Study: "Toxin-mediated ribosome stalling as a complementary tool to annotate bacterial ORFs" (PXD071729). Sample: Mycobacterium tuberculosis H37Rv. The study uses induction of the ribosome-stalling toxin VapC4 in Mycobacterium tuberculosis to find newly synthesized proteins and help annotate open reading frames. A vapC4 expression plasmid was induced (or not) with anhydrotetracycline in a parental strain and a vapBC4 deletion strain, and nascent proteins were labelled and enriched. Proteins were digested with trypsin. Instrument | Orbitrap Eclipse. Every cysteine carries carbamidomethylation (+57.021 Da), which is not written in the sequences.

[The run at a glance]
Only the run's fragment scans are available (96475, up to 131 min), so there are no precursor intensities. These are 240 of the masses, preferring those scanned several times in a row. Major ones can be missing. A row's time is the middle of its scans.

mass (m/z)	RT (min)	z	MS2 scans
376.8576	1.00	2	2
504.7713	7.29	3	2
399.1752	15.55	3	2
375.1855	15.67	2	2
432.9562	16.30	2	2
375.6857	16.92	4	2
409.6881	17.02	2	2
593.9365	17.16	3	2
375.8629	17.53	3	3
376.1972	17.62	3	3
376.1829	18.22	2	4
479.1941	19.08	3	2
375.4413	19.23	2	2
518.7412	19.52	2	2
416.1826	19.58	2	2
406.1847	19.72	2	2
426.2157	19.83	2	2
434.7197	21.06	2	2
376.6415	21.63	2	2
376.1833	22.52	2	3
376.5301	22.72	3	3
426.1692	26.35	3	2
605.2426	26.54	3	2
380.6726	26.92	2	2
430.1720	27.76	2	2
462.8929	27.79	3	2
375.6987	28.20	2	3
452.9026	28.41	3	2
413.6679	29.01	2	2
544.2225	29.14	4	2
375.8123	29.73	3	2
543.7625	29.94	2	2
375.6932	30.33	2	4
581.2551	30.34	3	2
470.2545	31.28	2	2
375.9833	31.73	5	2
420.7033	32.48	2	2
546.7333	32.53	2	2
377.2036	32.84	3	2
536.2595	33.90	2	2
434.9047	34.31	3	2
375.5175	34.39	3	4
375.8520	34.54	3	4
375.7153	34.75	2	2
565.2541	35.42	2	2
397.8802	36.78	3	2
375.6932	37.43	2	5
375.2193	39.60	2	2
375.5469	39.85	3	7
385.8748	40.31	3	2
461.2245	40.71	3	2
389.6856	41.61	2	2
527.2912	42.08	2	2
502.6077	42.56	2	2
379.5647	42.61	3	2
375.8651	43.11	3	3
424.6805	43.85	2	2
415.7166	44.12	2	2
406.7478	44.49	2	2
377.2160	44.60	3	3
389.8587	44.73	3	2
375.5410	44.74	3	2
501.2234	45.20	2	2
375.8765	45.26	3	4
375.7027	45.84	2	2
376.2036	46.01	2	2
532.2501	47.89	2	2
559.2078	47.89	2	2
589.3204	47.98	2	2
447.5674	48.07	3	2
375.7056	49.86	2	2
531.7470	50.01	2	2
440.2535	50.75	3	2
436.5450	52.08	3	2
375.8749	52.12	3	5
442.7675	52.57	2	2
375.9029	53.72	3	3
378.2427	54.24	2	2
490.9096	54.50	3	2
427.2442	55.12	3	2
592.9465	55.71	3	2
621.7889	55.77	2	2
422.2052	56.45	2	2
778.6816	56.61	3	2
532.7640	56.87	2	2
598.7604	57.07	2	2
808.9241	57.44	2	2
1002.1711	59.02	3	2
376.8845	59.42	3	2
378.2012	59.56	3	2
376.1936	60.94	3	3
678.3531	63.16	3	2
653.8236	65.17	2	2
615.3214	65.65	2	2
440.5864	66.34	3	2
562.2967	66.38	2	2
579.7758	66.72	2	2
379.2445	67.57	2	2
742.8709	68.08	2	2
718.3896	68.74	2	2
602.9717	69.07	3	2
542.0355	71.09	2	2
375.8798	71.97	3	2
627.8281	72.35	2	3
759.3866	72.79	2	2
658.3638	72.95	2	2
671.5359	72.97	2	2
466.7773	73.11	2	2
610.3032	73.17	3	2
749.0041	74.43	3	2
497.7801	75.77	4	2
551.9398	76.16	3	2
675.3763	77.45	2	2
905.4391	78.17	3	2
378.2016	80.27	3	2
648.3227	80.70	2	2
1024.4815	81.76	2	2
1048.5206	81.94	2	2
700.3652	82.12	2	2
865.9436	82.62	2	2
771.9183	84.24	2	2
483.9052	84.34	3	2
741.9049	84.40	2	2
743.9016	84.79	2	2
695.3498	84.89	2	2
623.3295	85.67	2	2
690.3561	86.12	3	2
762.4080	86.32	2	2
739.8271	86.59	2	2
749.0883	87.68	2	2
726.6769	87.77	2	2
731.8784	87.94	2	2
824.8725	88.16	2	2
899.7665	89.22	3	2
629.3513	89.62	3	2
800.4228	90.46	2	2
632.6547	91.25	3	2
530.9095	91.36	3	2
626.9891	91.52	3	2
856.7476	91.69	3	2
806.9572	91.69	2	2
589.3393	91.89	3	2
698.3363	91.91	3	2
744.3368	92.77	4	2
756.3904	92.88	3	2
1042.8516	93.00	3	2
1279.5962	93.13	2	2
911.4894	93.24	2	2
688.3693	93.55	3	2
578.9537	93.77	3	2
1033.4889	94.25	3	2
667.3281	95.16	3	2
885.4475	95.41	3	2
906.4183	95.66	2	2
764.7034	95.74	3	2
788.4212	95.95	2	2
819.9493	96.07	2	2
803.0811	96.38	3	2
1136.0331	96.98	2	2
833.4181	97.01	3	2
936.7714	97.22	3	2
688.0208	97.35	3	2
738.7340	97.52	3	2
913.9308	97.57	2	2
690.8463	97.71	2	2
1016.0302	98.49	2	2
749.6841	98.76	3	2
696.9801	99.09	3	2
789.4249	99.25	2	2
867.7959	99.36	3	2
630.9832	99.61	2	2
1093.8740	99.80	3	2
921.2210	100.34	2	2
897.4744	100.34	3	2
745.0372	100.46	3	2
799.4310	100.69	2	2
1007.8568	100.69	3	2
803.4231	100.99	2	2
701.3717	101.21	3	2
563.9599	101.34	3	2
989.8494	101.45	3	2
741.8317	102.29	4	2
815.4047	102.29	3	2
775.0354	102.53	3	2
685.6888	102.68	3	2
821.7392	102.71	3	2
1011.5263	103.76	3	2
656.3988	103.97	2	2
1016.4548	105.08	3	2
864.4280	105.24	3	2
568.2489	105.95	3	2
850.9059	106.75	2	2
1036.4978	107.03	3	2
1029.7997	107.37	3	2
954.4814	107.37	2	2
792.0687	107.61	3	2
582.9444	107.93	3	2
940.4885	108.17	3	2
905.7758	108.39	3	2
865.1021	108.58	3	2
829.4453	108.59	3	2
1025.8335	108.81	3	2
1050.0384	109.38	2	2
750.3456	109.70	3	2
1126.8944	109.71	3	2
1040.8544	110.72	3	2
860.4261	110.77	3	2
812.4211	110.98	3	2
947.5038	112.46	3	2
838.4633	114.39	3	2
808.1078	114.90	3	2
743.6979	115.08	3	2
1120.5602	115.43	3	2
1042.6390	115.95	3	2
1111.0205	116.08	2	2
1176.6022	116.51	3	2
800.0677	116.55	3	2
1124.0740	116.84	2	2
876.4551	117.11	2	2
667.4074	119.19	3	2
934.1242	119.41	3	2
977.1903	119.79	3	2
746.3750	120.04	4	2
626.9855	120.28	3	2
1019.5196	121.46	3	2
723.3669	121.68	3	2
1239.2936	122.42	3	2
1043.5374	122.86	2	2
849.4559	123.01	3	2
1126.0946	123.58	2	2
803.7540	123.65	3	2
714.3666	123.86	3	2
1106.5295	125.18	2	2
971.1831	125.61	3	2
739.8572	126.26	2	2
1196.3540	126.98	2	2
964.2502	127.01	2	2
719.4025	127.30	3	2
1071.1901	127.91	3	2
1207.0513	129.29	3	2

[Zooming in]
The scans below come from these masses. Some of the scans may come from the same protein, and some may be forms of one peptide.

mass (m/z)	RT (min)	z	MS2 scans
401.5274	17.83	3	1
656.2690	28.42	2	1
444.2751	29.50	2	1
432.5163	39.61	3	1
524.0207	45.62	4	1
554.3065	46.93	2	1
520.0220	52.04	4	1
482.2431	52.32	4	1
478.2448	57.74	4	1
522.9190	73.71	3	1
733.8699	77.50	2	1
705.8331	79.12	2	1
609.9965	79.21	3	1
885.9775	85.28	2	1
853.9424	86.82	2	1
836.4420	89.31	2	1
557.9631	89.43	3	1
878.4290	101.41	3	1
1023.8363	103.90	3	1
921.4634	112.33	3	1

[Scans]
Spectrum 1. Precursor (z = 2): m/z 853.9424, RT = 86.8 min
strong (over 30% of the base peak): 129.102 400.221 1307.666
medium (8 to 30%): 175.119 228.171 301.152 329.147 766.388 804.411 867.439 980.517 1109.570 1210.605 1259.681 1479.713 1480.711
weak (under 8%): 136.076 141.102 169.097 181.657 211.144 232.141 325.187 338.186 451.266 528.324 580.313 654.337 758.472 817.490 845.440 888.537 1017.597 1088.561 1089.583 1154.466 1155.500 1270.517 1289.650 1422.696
Assignments: 175.119 y1, 338.186 y2, 451.266 y3, 580.313 y4, 766.388 y5, 867.439 y6, 980.517 y7, 1109.570 y8, 1210.605 y9, 1307.666 y10, 654.337 y10(2+), 1422.696 y11, 1479.713 y12, 804.411 y13(2+), 228.171 b2, 400.221 b4, 1289.650 y10-H2O, 211.144 b2-NH3, 845.440 precursor-NH3(2+), 301.152 int KGD, 136.076 immonium Y, 1480.711 y12 13C
Match: VKGDPTELTWEIYR, probability 0.99
Protein: Phosphomethylpyrimidine synthase (thiC, P9WG79)

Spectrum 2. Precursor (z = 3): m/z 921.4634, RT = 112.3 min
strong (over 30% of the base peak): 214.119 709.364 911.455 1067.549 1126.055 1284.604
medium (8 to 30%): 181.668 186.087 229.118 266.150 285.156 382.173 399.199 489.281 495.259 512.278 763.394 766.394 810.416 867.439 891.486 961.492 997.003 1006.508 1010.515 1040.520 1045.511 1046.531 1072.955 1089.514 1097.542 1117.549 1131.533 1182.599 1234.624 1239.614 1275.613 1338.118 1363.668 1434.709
Assignments: 763.394 y6, 891.486 y7, 1006.508 y8, 1234.624 y10, 1363.668 y11, 1434.709 y12, 961.492 y17(2+), 997.003 y18(2+), 1040.520 y19(2+), 1097.542 y20(2+), 1126.055 y21(2+), 1182.599 y22(2+), 1239.614 y23(2+), 214.119 b2, 285.156 b3, 399.199 b4, 512.278 b5, 1117.549 y21-NH3(2+), 382.173 b4-NH3, 495.259 b5-NH3, 186.087 int NA, 229.118 int EV
Match: VNANIGNSAVTSSIAEEVDKMVWATR, probability 0.99
Protein: Phosphomethylpyrimidine synthase (thiC, P9WG79)

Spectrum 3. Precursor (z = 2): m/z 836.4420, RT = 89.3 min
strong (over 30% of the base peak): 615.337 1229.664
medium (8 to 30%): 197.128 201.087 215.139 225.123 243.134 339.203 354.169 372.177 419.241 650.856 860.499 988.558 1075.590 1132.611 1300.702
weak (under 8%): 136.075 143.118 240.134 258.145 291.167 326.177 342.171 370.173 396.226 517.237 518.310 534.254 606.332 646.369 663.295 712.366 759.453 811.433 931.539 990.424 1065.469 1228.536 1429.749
Assignments: 419.241 y3, 518.310 y4, 646.369 y5, 759.453 y6, 860.499 y7, 931.539 y8, 988.558 y9, 1075.590 y10, 1132.611 y11, 1229.664 y12, 615.337 y12(2+), 1300.702 y13, 650.856 y13(2+), 1429.749 y14, 243.134 b2, 372.177 b3, 606.332 y12-H2O(2+), 225.123 b2-H2O, 354.169 b3-H2O, 215.139 a2, 197.128 int VP, 201.087 int EA, 370.173 int PGSGA
Match: EIEAPGSGATLQVPFR, probability 0.99
Protein: Phosphomethylpyrimidine synthase (thiC, P9WG79)
Further peaks fit a co-eluting peptide: GISVVAPAGGAYSM(ox)YTNWEQDGSK/3 at m/z 835.39, with 258.145 b3, 291.167 y3, 534.254 y5, 663.295 y6

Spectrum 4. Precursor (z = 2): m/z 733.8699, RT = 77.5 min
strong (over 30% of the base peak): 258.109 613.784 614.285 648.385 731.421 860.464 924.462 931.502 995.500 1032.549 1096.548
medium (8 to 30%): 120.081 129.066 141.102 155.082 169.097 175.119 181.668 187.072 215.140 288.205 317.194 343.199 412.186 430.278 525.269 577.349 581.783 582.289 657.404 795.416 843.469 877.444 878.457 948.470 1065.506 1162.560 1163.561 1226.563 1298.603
Assignments: 175.119 y1, 317.194 y3, 430.278 y4, 577.349 y5, 648.385 y6, 795.416 y7, 924.462 y8, 995.500 y9, 1096.548 y10, 129.066 b2, 258.109 b3, 731.421 y7-CH4SO, 860.464 y8-CH4SO, 931.502 y9-CH4SO, 1032.549 y10-CH4SO, 525.269 b6-H2O, 187.072 int GE, 215.140 int IT, 120.081 immonium F
Match: AGEITAEM(ox)AFIAAR, probability 0.99
Protein: Phosphomethylpyrimidine synthase (thiC, P9WG79)

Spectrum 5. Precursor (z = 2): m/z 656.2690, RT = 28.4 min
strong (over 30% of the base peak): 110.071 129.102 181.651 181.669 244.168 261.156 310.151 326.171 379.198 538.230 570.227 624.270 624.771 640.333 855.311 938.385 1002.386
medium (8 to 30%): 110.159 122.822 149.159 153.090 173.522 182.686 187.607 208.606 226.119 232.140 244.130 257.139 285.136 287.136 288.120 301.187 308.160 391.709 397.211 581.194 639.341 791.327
Assignments: 244.168 y2, 301.187 y3, 855.311 y7, 1002.386 y8, 570.227 y9(2+), 310.151 b3, 129.102 y1-H2O, 938.385 y8-CH4SO, 538.230 y9-CH4SO(2+), 624.270 precursor-CH4SO(2+), 110.071 immonium H, 624.771 precursor-CH4SO(2+) 13C
Match: TAHFCSM(ox)CGPK, probability 0.99
Protein: Phosphomethylpyrimidine synthase (thiC, P9WG79)

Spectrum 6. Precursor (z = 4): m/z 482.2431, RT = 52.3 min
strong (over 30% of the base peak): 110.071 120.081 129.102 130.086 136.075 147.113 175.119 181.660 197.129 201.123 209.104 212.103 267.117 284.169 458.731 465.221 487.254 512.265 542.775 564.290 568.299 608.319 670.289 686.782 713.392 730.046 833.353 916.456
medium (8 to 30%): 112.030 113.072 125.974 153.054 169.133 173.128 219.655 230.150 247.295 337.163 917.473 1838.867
Assignments: 147.113 y1, 284.169 y2, 512.265 y4, 487.254 y9(2+), 608.319 y11(2+), 209.104 b2, 337.163 b4, 465.221 b5, 564.290 b6, 129.102 y1-H2O, 130.086 y1-NH3, 542.775 y10-H2O(2+), 212.103 int GPG, 110.071 immonium H
Match: AHGAQVM(ox)IEGPGHIPMHK, probability 0.99
Protein: Phosphomethylpyrimidine synthase (thiC, P9WG79)

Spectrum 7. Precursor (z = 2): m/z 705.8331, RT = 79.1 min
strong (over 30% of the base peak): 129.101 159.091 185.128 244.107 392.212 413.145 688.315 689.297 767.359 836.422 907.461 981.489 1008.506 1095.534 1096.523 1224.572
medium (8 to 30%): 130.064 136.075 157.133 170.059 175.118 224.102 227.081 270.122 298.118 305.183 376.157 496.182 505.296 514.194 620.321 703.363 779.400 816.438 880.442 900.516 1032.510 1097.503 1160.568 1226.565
Assignments: 305.183 y3, 392.212 y4, 505.296 y5, 620.321 y6, 767.359 y7, 880.442 y8, 981.489 y9, 1096.523 y10, 1224.572 y12, 244.107 b2, 129.101 y1-H2O, 703.363 y7-CH4SO, 816.438 y8-CH4SO, 1160.568 y12-CH4SO, 159.091 immonium W
Match: WGADTIM(ox)DLSTGK, probability 0.99
Protein: Phosphomethylpyrimidine synthase (thiC, P9WG79)
Further peaks fit a co-eluting peptide: LAMSTAGTFENLR/2 at m/z 705.86, with 175.118 y1, 185.128 b2, 779.400 y6, 836.422 y7, 907.461 y8, 1008.506 y9, 1095.534 y10

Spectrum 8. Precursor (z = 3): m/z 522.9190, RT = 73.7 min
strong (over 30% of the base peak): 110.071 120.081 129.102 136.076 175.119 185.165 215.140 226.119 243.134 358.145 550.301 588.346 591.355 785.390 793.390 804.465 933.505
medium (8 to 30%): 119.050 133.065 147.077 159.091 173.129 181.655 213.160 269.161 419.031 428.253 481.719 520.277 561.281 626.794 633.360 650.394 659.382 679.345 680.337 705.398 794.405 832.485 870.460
Assignments: 175.119 y1, 520.277 y4, 633.360 y5, 793.390 y6, 561.281 y9(2+), 626.794 y10(2+), 481.719 y7-NH3(2+), 110.071 immonium H, 159.091 immonium W
Match: GGSIMAAWCLAHHR, probability 0.90
Protein: Phosphomethylpyrimidine synthase (thiC, P9WG79)
Further peaks fit a co-eluting peptide: IEVNPFVTK/2 at m/z 523.80, with 243.134 b2, 591.355 y5, 705.398 y6, 804.465 y7, 933.505 y8

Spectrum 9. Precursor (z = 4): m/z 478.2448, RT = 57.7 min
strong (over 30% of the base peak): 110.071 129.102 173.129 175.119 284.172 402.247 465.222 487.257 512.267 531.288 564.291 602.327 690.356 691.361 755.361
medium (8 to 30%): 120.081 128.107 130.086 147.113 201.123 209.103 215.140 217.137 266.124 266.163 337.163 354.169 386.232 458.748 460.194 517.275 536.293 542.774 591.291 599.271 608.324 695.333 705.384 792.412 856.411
Compared with scan 6, this peptide measures about 15.99 Da lighter. Recurring here: that scan's b4, b5, b6, y1, y2, y4, y9(2+) and y11(2+).
Assignments: 147.113 y1, 284.172 y2, 512.267 y4, 458.748 y8(2+), 487.257 y9(2+), 608.324 y11(2+), 209.103 b2, 266.124 b3, 337.163 b4, 465.222 b5, 564.291 b6, 695.333 b7, 129.102 y1-H2O, 130.086 y1-NH3, 266.163 y2-H2O, 542.774 y10-H2O(2+), 536.293 a6, 110.071 immonium H
Match: AHGAQVMIEGPGHIPMHK, probability 0.99
Protein: Phosphomethylpyrimidine synthase (thiC, P9WG79)

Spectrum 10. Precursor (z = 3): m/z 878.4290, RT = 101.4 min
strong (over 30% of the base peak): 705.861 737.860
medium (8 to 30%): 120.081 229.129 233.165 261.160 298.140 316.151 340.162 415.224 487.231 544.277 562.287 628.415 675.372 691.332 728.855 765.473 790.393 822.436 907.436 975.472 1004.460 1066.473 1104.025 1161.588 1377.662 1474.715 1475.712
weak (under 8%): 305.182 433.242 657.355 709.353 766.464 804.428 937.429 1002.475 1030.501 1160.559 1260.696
Assignments: 628.415 y6, 765.473 y7, 316.151 b3, 298.140 b3-H2O
Match: DTVIEQCEQGVDYMTVHAGVLLR, probability 0.60
Protein: Phosphomethylpyrimidine synthase (thiC, P9WG79), if the peptide is right
Further peaks fit a co-eluting peptide: FIATEIFPGGQPPTIEM(ox)VEEQSAK/3 at m/z 879.10, with 261.160 b2, 305.182 y3, 433.242 b4, 562.287 b5, 675.372 b6, 790.393 y7, 822.436 b7, 937.429 y8, 1066.473 y9, 1161.588 b11, 1377.662 y12, 1474.715 y13

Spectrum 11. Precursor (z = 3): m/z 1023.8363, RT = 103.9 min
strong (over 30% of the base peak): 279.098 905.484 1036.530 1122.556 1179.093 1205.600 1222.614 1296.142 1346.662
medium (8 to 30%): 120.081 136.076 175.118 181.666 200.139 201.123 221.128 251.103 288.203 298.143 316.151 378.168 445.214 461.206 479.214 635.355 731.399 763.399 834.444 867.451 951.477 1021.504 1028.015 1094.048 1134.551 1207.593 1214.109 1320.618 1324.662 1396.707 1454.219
Assignments: 175.118 y1, 288.203 y2, 635.355 y5, 763.399 y6, 834.444 y7, 905.484 y8, 1134.551 y10, 1205.600 y11, 1320.618 y12, 951.477 y18(2+), 1036.530 y20(2+), 1094.048 y21(2+), 1122.556 y22(2+), 1179.093 y23(2+), 1222.614 y24(2+), 1296.142 y25(2+), 1346.662 y26(2+), 279.098 b2, 378.168 b3, 479.214 b4, 1324.662 b12, 1028.015 y20-NH3(2+), 1214.109 y24-NH3(2+), 461.206 b4-H2O, 251.103 a2, 201.123 int VT, 316.151 int DVT, 120.081 immonium F, 136.076 immonium Y
Match: YDVTFSLGDGLRPGSIADANDAAQFAELR, probability 0.99
Protein: Phosphomethylpyrimidine synthase (thiC, P9WG79)

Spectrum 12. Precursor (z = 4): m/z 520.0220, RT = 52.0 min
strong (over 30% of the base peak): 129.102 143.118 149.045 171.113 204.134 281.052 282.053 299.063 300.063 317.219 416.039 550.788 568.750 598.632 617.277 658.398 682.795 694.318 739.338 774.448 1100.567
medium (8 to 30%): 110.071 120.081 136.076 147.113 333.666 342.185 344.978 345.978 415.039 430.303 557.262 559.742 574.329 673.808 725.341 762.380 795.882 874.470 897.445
Assignments: 147.113 y1, 204.134 y2, 317.219 y3, 430.303 y4, 658.398 y6, 874.470 y8, 1100.567 y10, 550.788 y10(2+), 897.445 y16(2+), 598.632 y16(3+), 171.113 b2, 129.102 y1-H2O, 143.118 a2, 342.185 int PMI, 557.262 int PANHH, 694.318 int PANHHH, 110.071 immonium H
Match: AVIPANHHHPESEPMIIGK, probability 0.99
Protein: Phosphomethylpyrimidine synthase (thiC, P9WG79)

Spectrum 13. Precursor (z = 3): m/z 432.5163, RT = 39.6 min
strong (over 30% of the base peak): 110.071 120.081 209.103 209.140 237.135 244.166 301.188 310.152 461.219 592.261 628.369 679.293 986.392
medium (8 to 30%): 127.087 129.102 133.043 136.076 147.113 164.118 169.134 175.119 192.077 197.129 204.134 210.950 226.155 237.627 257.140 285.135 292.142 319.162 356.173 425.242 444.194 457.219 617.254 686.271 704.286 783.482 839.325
Compared with scan 5, this peptide measures about 16.00 Da lighter. Recurring here: that scan's b3, y2 and y3. Moved by the same mass: scan 5's y7 to 839.325, y8 to 986.392.
Assignments: 147.113 y1, 244.166 y2, 301.188 y3, 461.219 y4, 592.261 y5, 679.293 y6, 839.325 y7, 986.392 y8, 310.152 b3, 457.219 b4, 617.254 b5, 704.286 b6, 129.102 y1-H2O, 226.155 y2-H2O, 444.194 y4-NH3, 292.142 b3-H2O, 686.271 b6-H2O, 209.103 int AH, 257.140 int HF-CO, 285.135 int HF, 356.173 int AHF, 110.071 immonium H, 120.081 immonium F, 133.043 immonium C(cam)
Match: TAHFCSMCGPK, probability 0.99
Protein: Phosphomethylpyrimidine synthase (thiC, P9WG79)

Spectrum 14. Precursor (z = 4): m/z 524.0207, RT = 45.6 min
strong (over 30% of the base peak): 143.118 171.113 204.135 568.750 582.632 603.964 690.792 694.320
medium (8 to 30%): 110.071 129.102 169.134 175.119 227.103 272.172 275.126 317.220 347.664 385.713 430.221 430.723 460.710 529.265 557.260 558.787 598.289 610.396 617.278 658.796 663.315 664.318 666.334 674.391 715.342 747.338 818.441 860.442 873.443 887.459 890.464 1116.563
Compared with scan 12, the neutral mass is about 15.99 Da heavier. The peaks in common include scan 12's b2, y2 and y3. Shifted by that mass, divided by the ion's charge: that scan's y6 to 674.391, y8 to 890.464, y10 to 1116.563, y10(2+) to 558.787, y16(3+) to 603.964.
Assignments: 204.135 y2, 317.220 y3, 674.391 y6, 890.464 y8, 1116.563 y10, 558.787 y10(2+), 603.964 y16(3+), 171.113 b2, 129.102 y1-H2O, 610.396 y6-CH4SO, 873.443 y8-NH3, 143.118 a2, 557.260 int PANHH, 694.320 int PANHHH, 110.071 immonium H
Match: AVIPANHHHPESEPM(ox)IIGK, probability 0.90
Protein: Phosphomethylpyrimidine synthase (thiC, P9WG79)

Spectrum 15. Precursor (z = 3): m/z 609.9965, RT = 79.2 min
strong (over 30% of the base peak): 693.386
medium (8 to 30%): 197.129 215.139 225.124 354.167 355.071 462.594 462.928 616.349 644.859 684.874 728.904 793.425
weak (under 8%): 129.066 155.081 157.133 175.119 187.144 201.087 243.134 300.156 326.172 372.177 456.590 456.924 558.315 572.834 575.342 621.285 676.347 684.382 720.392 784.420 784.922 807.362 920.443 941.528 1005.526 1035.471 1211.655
Relative to scan 3, this peptide measures about 156.10 Da heavier. Shared peaks include that scan's b2 and b3. Moved by the same mass, divided by the ion's charge: scan 3's y3 to 575.342 (y4 here), y12(2+) to 693.386 (y13(2+) here), y13(2+) to 728.904 (y14(2+) here).
Assignments: 175.119 y1, 575.342 y4, 572.834 y10(2+), 616.349 y11(2+), 644.859 y12(2+), 693.386 y13(2+), 728.904 y14(2+), 793.425 y15(2+), 243.134 b2, 372.177 b3, 558.315 y4-NH3, 684.382 y13-H2O(2+), 684.874 y13-NH3(2+), 720.392 y14-NH3(2+), 784.420 y15-H2O(2+), 225.124 b2-H2O, 354.167 b3-H2O, 215.139 a2, 129.066 int GA, 155.081 int PG, 197.129 int VP, 201.087 int EA, 784.922 y15-H2O(2+) 13C
Match: EIEAPGSGATLQVPFRR, probability 0.99
Protein: Phosphomethylpyrimidine synthase (thiC, P9WG79)
Further peaks fit a co-eluting peptide: ALDLWETSER/2 at m/z 610.30, with 300.156 b3, 621.285 y5, 807.362 y6, 920.443 y7, 1035.471 y8

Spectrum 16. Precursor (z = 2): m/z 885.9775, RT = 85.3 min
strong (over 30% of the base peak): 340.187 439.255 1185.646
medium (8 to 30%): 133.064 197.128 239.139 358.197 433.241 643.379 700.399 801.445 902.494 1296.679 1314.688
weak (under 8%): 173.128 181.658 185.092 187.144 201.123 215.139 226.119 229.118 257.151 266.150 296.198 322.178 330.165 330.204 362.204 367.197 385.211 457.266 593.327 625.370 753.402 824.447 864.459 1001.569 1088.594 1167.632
Assignments: 362.204 y4, 433.241 y5, 643.379 y7, 700.399 y8, 801.445 y9, 902.494 y10, 1001.569 y11, 1088.594 y12, 1185.646 y13, 593.327 y13(2+), 1314.688 y14, 257.151 b2, 358.197 b3, 457.266 b4, 201.123 y2-NH3, 625.370 y7-H2O, 1167.632 y13-H2O, 1296.679 y14-H2O, 239.139 b2-H2O, 340.187 b3-H2O, 439.255 b4-H2O, 330.204 a3, 185.092 int PS, 187.144 int IT-CO, 197.128 int IT-H2O, 215.139 int IT, 229.118 int VE, 330.165 int TVE, 385.211 int PSVT
Match: (ac)-TITVEPSVTTGPIAGSAK, probability 0.99
Protein: Phosphomethylpyrimidine synthase (thiC, P9WG79)

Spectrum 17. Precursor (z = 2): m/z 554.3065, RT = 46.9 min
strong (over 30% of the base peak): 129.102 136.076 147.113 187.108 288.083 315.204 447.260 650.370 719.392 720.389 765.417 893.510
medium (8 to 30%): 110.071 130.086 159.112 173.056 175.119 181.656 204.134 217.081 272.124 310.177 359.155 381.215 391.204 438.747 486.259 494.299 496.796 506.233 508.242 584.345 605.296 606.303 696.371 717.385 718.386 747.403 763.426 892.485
Assignments: 147.113 y1, 310.177 y2, 381.215 y3, 494.299 y4, 765.417 y7, 893.510 y8, 447.260 y8(2+), 496.796 y9(2+), 129.102 y1-H2O, 130.086 y1-NH3, 747.403 y7-H2O, 438.747 y8-NH3(2+), 187.108 a2, 315.204 a3, 173.056 int DG, 272.124 int DGV, 136.076 immonium Y
Match: DVKDGVIAYK, probability 0.99
Protein: Phosphomethylpyrimidine synthase (thiC, P9WG79)

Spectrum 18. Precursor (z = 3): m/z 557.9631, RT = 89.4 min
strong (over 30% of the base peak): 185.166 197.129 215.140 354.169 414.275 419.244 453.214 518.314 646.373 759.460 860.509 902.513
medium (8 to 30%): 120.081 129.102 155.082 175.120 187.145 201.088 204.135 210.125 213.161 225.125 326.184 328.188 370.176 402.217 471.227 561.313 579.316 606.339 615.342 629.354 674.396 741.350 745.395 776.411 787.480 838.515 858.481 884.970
The same neutral mass as scan 3, in a different charge state and at about the same time. Recurring here: scan 3's y3, y4, y5, y6, y7 and y12(2+).
Assignments: 175.120 y1, 419.244 y3, 210.125 y3(2+), 518.314 y4, 646.373 y5, 759.460 y6, 860.509 y7, 615.342 y12(2+), 741.350 b8, 402.217 y3-NH3, 629.354 y5-NH3, 606.339 y12-H2O(2+), 225.125 b2-H2O, 354.169 b3-H2O, 215.140 a2, 155.082 int PG, 197.129 int VP, 201.088 int EA, 370.176 int PGSGA, 471.227 int PGSGAT, 120.081 immonium F
Match: EIEAPGSGATLQVPFR, probability 0.99
Protein: Phosphomethylpyrimidine synthase (thiC, P9WG79)
Further peaks fit a co-eluting peptide: VIDLIM(ox)PIGK/2 at m/z 557.83, with 204.135 y2, 213.161 b2, 328.188 b3, 414.275 y4, 561.313 y5, 674.396 y6, 787.480 y7, 902.513 y8

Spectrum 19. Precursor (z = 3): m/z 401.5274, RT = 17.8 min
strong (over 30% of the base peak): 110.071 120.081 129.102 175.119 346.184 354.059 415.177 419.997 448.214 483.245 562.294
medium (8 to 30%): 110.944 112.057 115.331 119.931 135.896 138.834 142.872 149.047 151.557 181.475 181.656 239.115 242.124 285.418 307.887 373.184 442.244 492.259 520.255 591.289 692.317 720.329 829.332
Assignments: 175.119 y1, 346.184 y3, 483.245 y4, 242.124 y4(2+), 373.184 b3, 520.255 b4, 591.289 b5, 720.329 b6, 492.259 a4, 110.071 immonium H, 120.081 immonium F
Match: SREFAEHGNR, probability 0.99
Protein: Phosphomethylpyrimidine synthase (thiC, P9WG79)

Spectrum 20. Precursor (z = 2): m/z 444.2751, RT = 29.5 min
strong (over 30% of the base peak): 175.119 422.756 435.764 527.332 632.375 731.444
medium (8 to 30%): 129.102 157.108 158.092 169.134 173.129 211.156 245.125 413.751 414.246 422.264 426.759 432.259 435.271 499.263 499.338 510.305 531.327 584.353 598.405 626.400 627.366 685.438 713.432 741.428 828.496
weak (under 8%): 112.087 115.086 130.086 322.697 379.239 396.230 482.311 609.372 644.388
Assignments: 175.119 y1, 531.327 y5, 632.375 y6, 731.444 y7, 414.246 b4, 527.332 b5, 626.400 b6, 713.432 b7, 157.108 y1-H2O, 158.092 y1-NH3, 245.125 y2-NH3, 510.305 b5-NH3, 609.372 b6-NH3, 499.338 a5, 598.405 a6, 685.438 a7, 435.271 precursor-H2O(2+), 435.764 precursor-NH3(2+), 112.087 immonium R-NH3
Match: RVTGIVSR, probability 0.99
Protein: Phosphomethylpyrimidine synthase (thiC, P9WG79)

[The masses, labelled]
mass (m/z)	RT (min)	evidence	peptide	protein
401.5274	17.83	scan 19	SREFAEHGNR	thiC
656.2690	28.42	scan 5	TAHFCSM(ox)CGPK	thiC
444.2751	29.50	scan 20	RVTGIVSR	thiC
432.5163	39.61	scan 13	TAHFCSMCGPK	thiC
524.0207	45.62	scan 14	AVIPANHHHPESEPM(ox)IIGK	thiC
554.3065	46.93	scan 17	DVKDGVIAYK	thiC
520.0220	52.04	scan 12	AVIPANHHHPESEPMIIGK	thiC
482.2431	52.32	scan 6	AHGAQVM(ox)IEGPGHIPMHK	thiC
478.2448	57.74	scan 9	AHGAQVMIEGPGHIPMHK	thiC
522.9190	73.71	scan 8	GGSIMAAWCLAHHR	thiC
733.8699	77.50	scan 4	AGEITAEM(ox)AFIAAR	thiC
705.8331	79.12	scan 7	WGADTIM(ox)DLSTGK	thiC
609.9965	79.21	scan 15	EIEAPGSGATLQVPFRR	thiC
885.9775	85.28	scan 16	(ac)-TITVEPSVTTGPIAGSAK	thiC
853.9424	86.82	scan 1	VKGDPTELTWEIYR	thiC
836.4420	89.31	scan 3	EIEAPGSGATLQVPFR	thiC
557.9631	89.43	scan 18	EIEAPGSGATLQVPFR	thiC
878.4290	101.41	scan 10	DTVIEQCEQGVDYMTVHAGVLLR (uncertain)	thiC, if the peptide is right
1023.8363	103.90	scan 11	YDVTFSLGDGLRPGSIADANDAAQFAELR	thiC
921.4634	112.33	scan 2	VNANIGNSAVTSSIAEEVDKMVWATR	thiC

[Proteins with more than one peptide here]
- Scans 1, 2, 3, 4, 5, 6, 7, 8, 9, 11, 12, 13, 14, 15, 16, 17, 18, 19 and 20: 15 peptides of Phosphomethylpyrimidine synthase (thiC, P9WG79). These scans cover residues 2-19, 23-39, 89-102, 119-137, 143-181, 210-223, 254-275, 293-321, 332-349, 416-425, 484-494 and 531-540 of its 547 residues. Scan 10 may belong here too.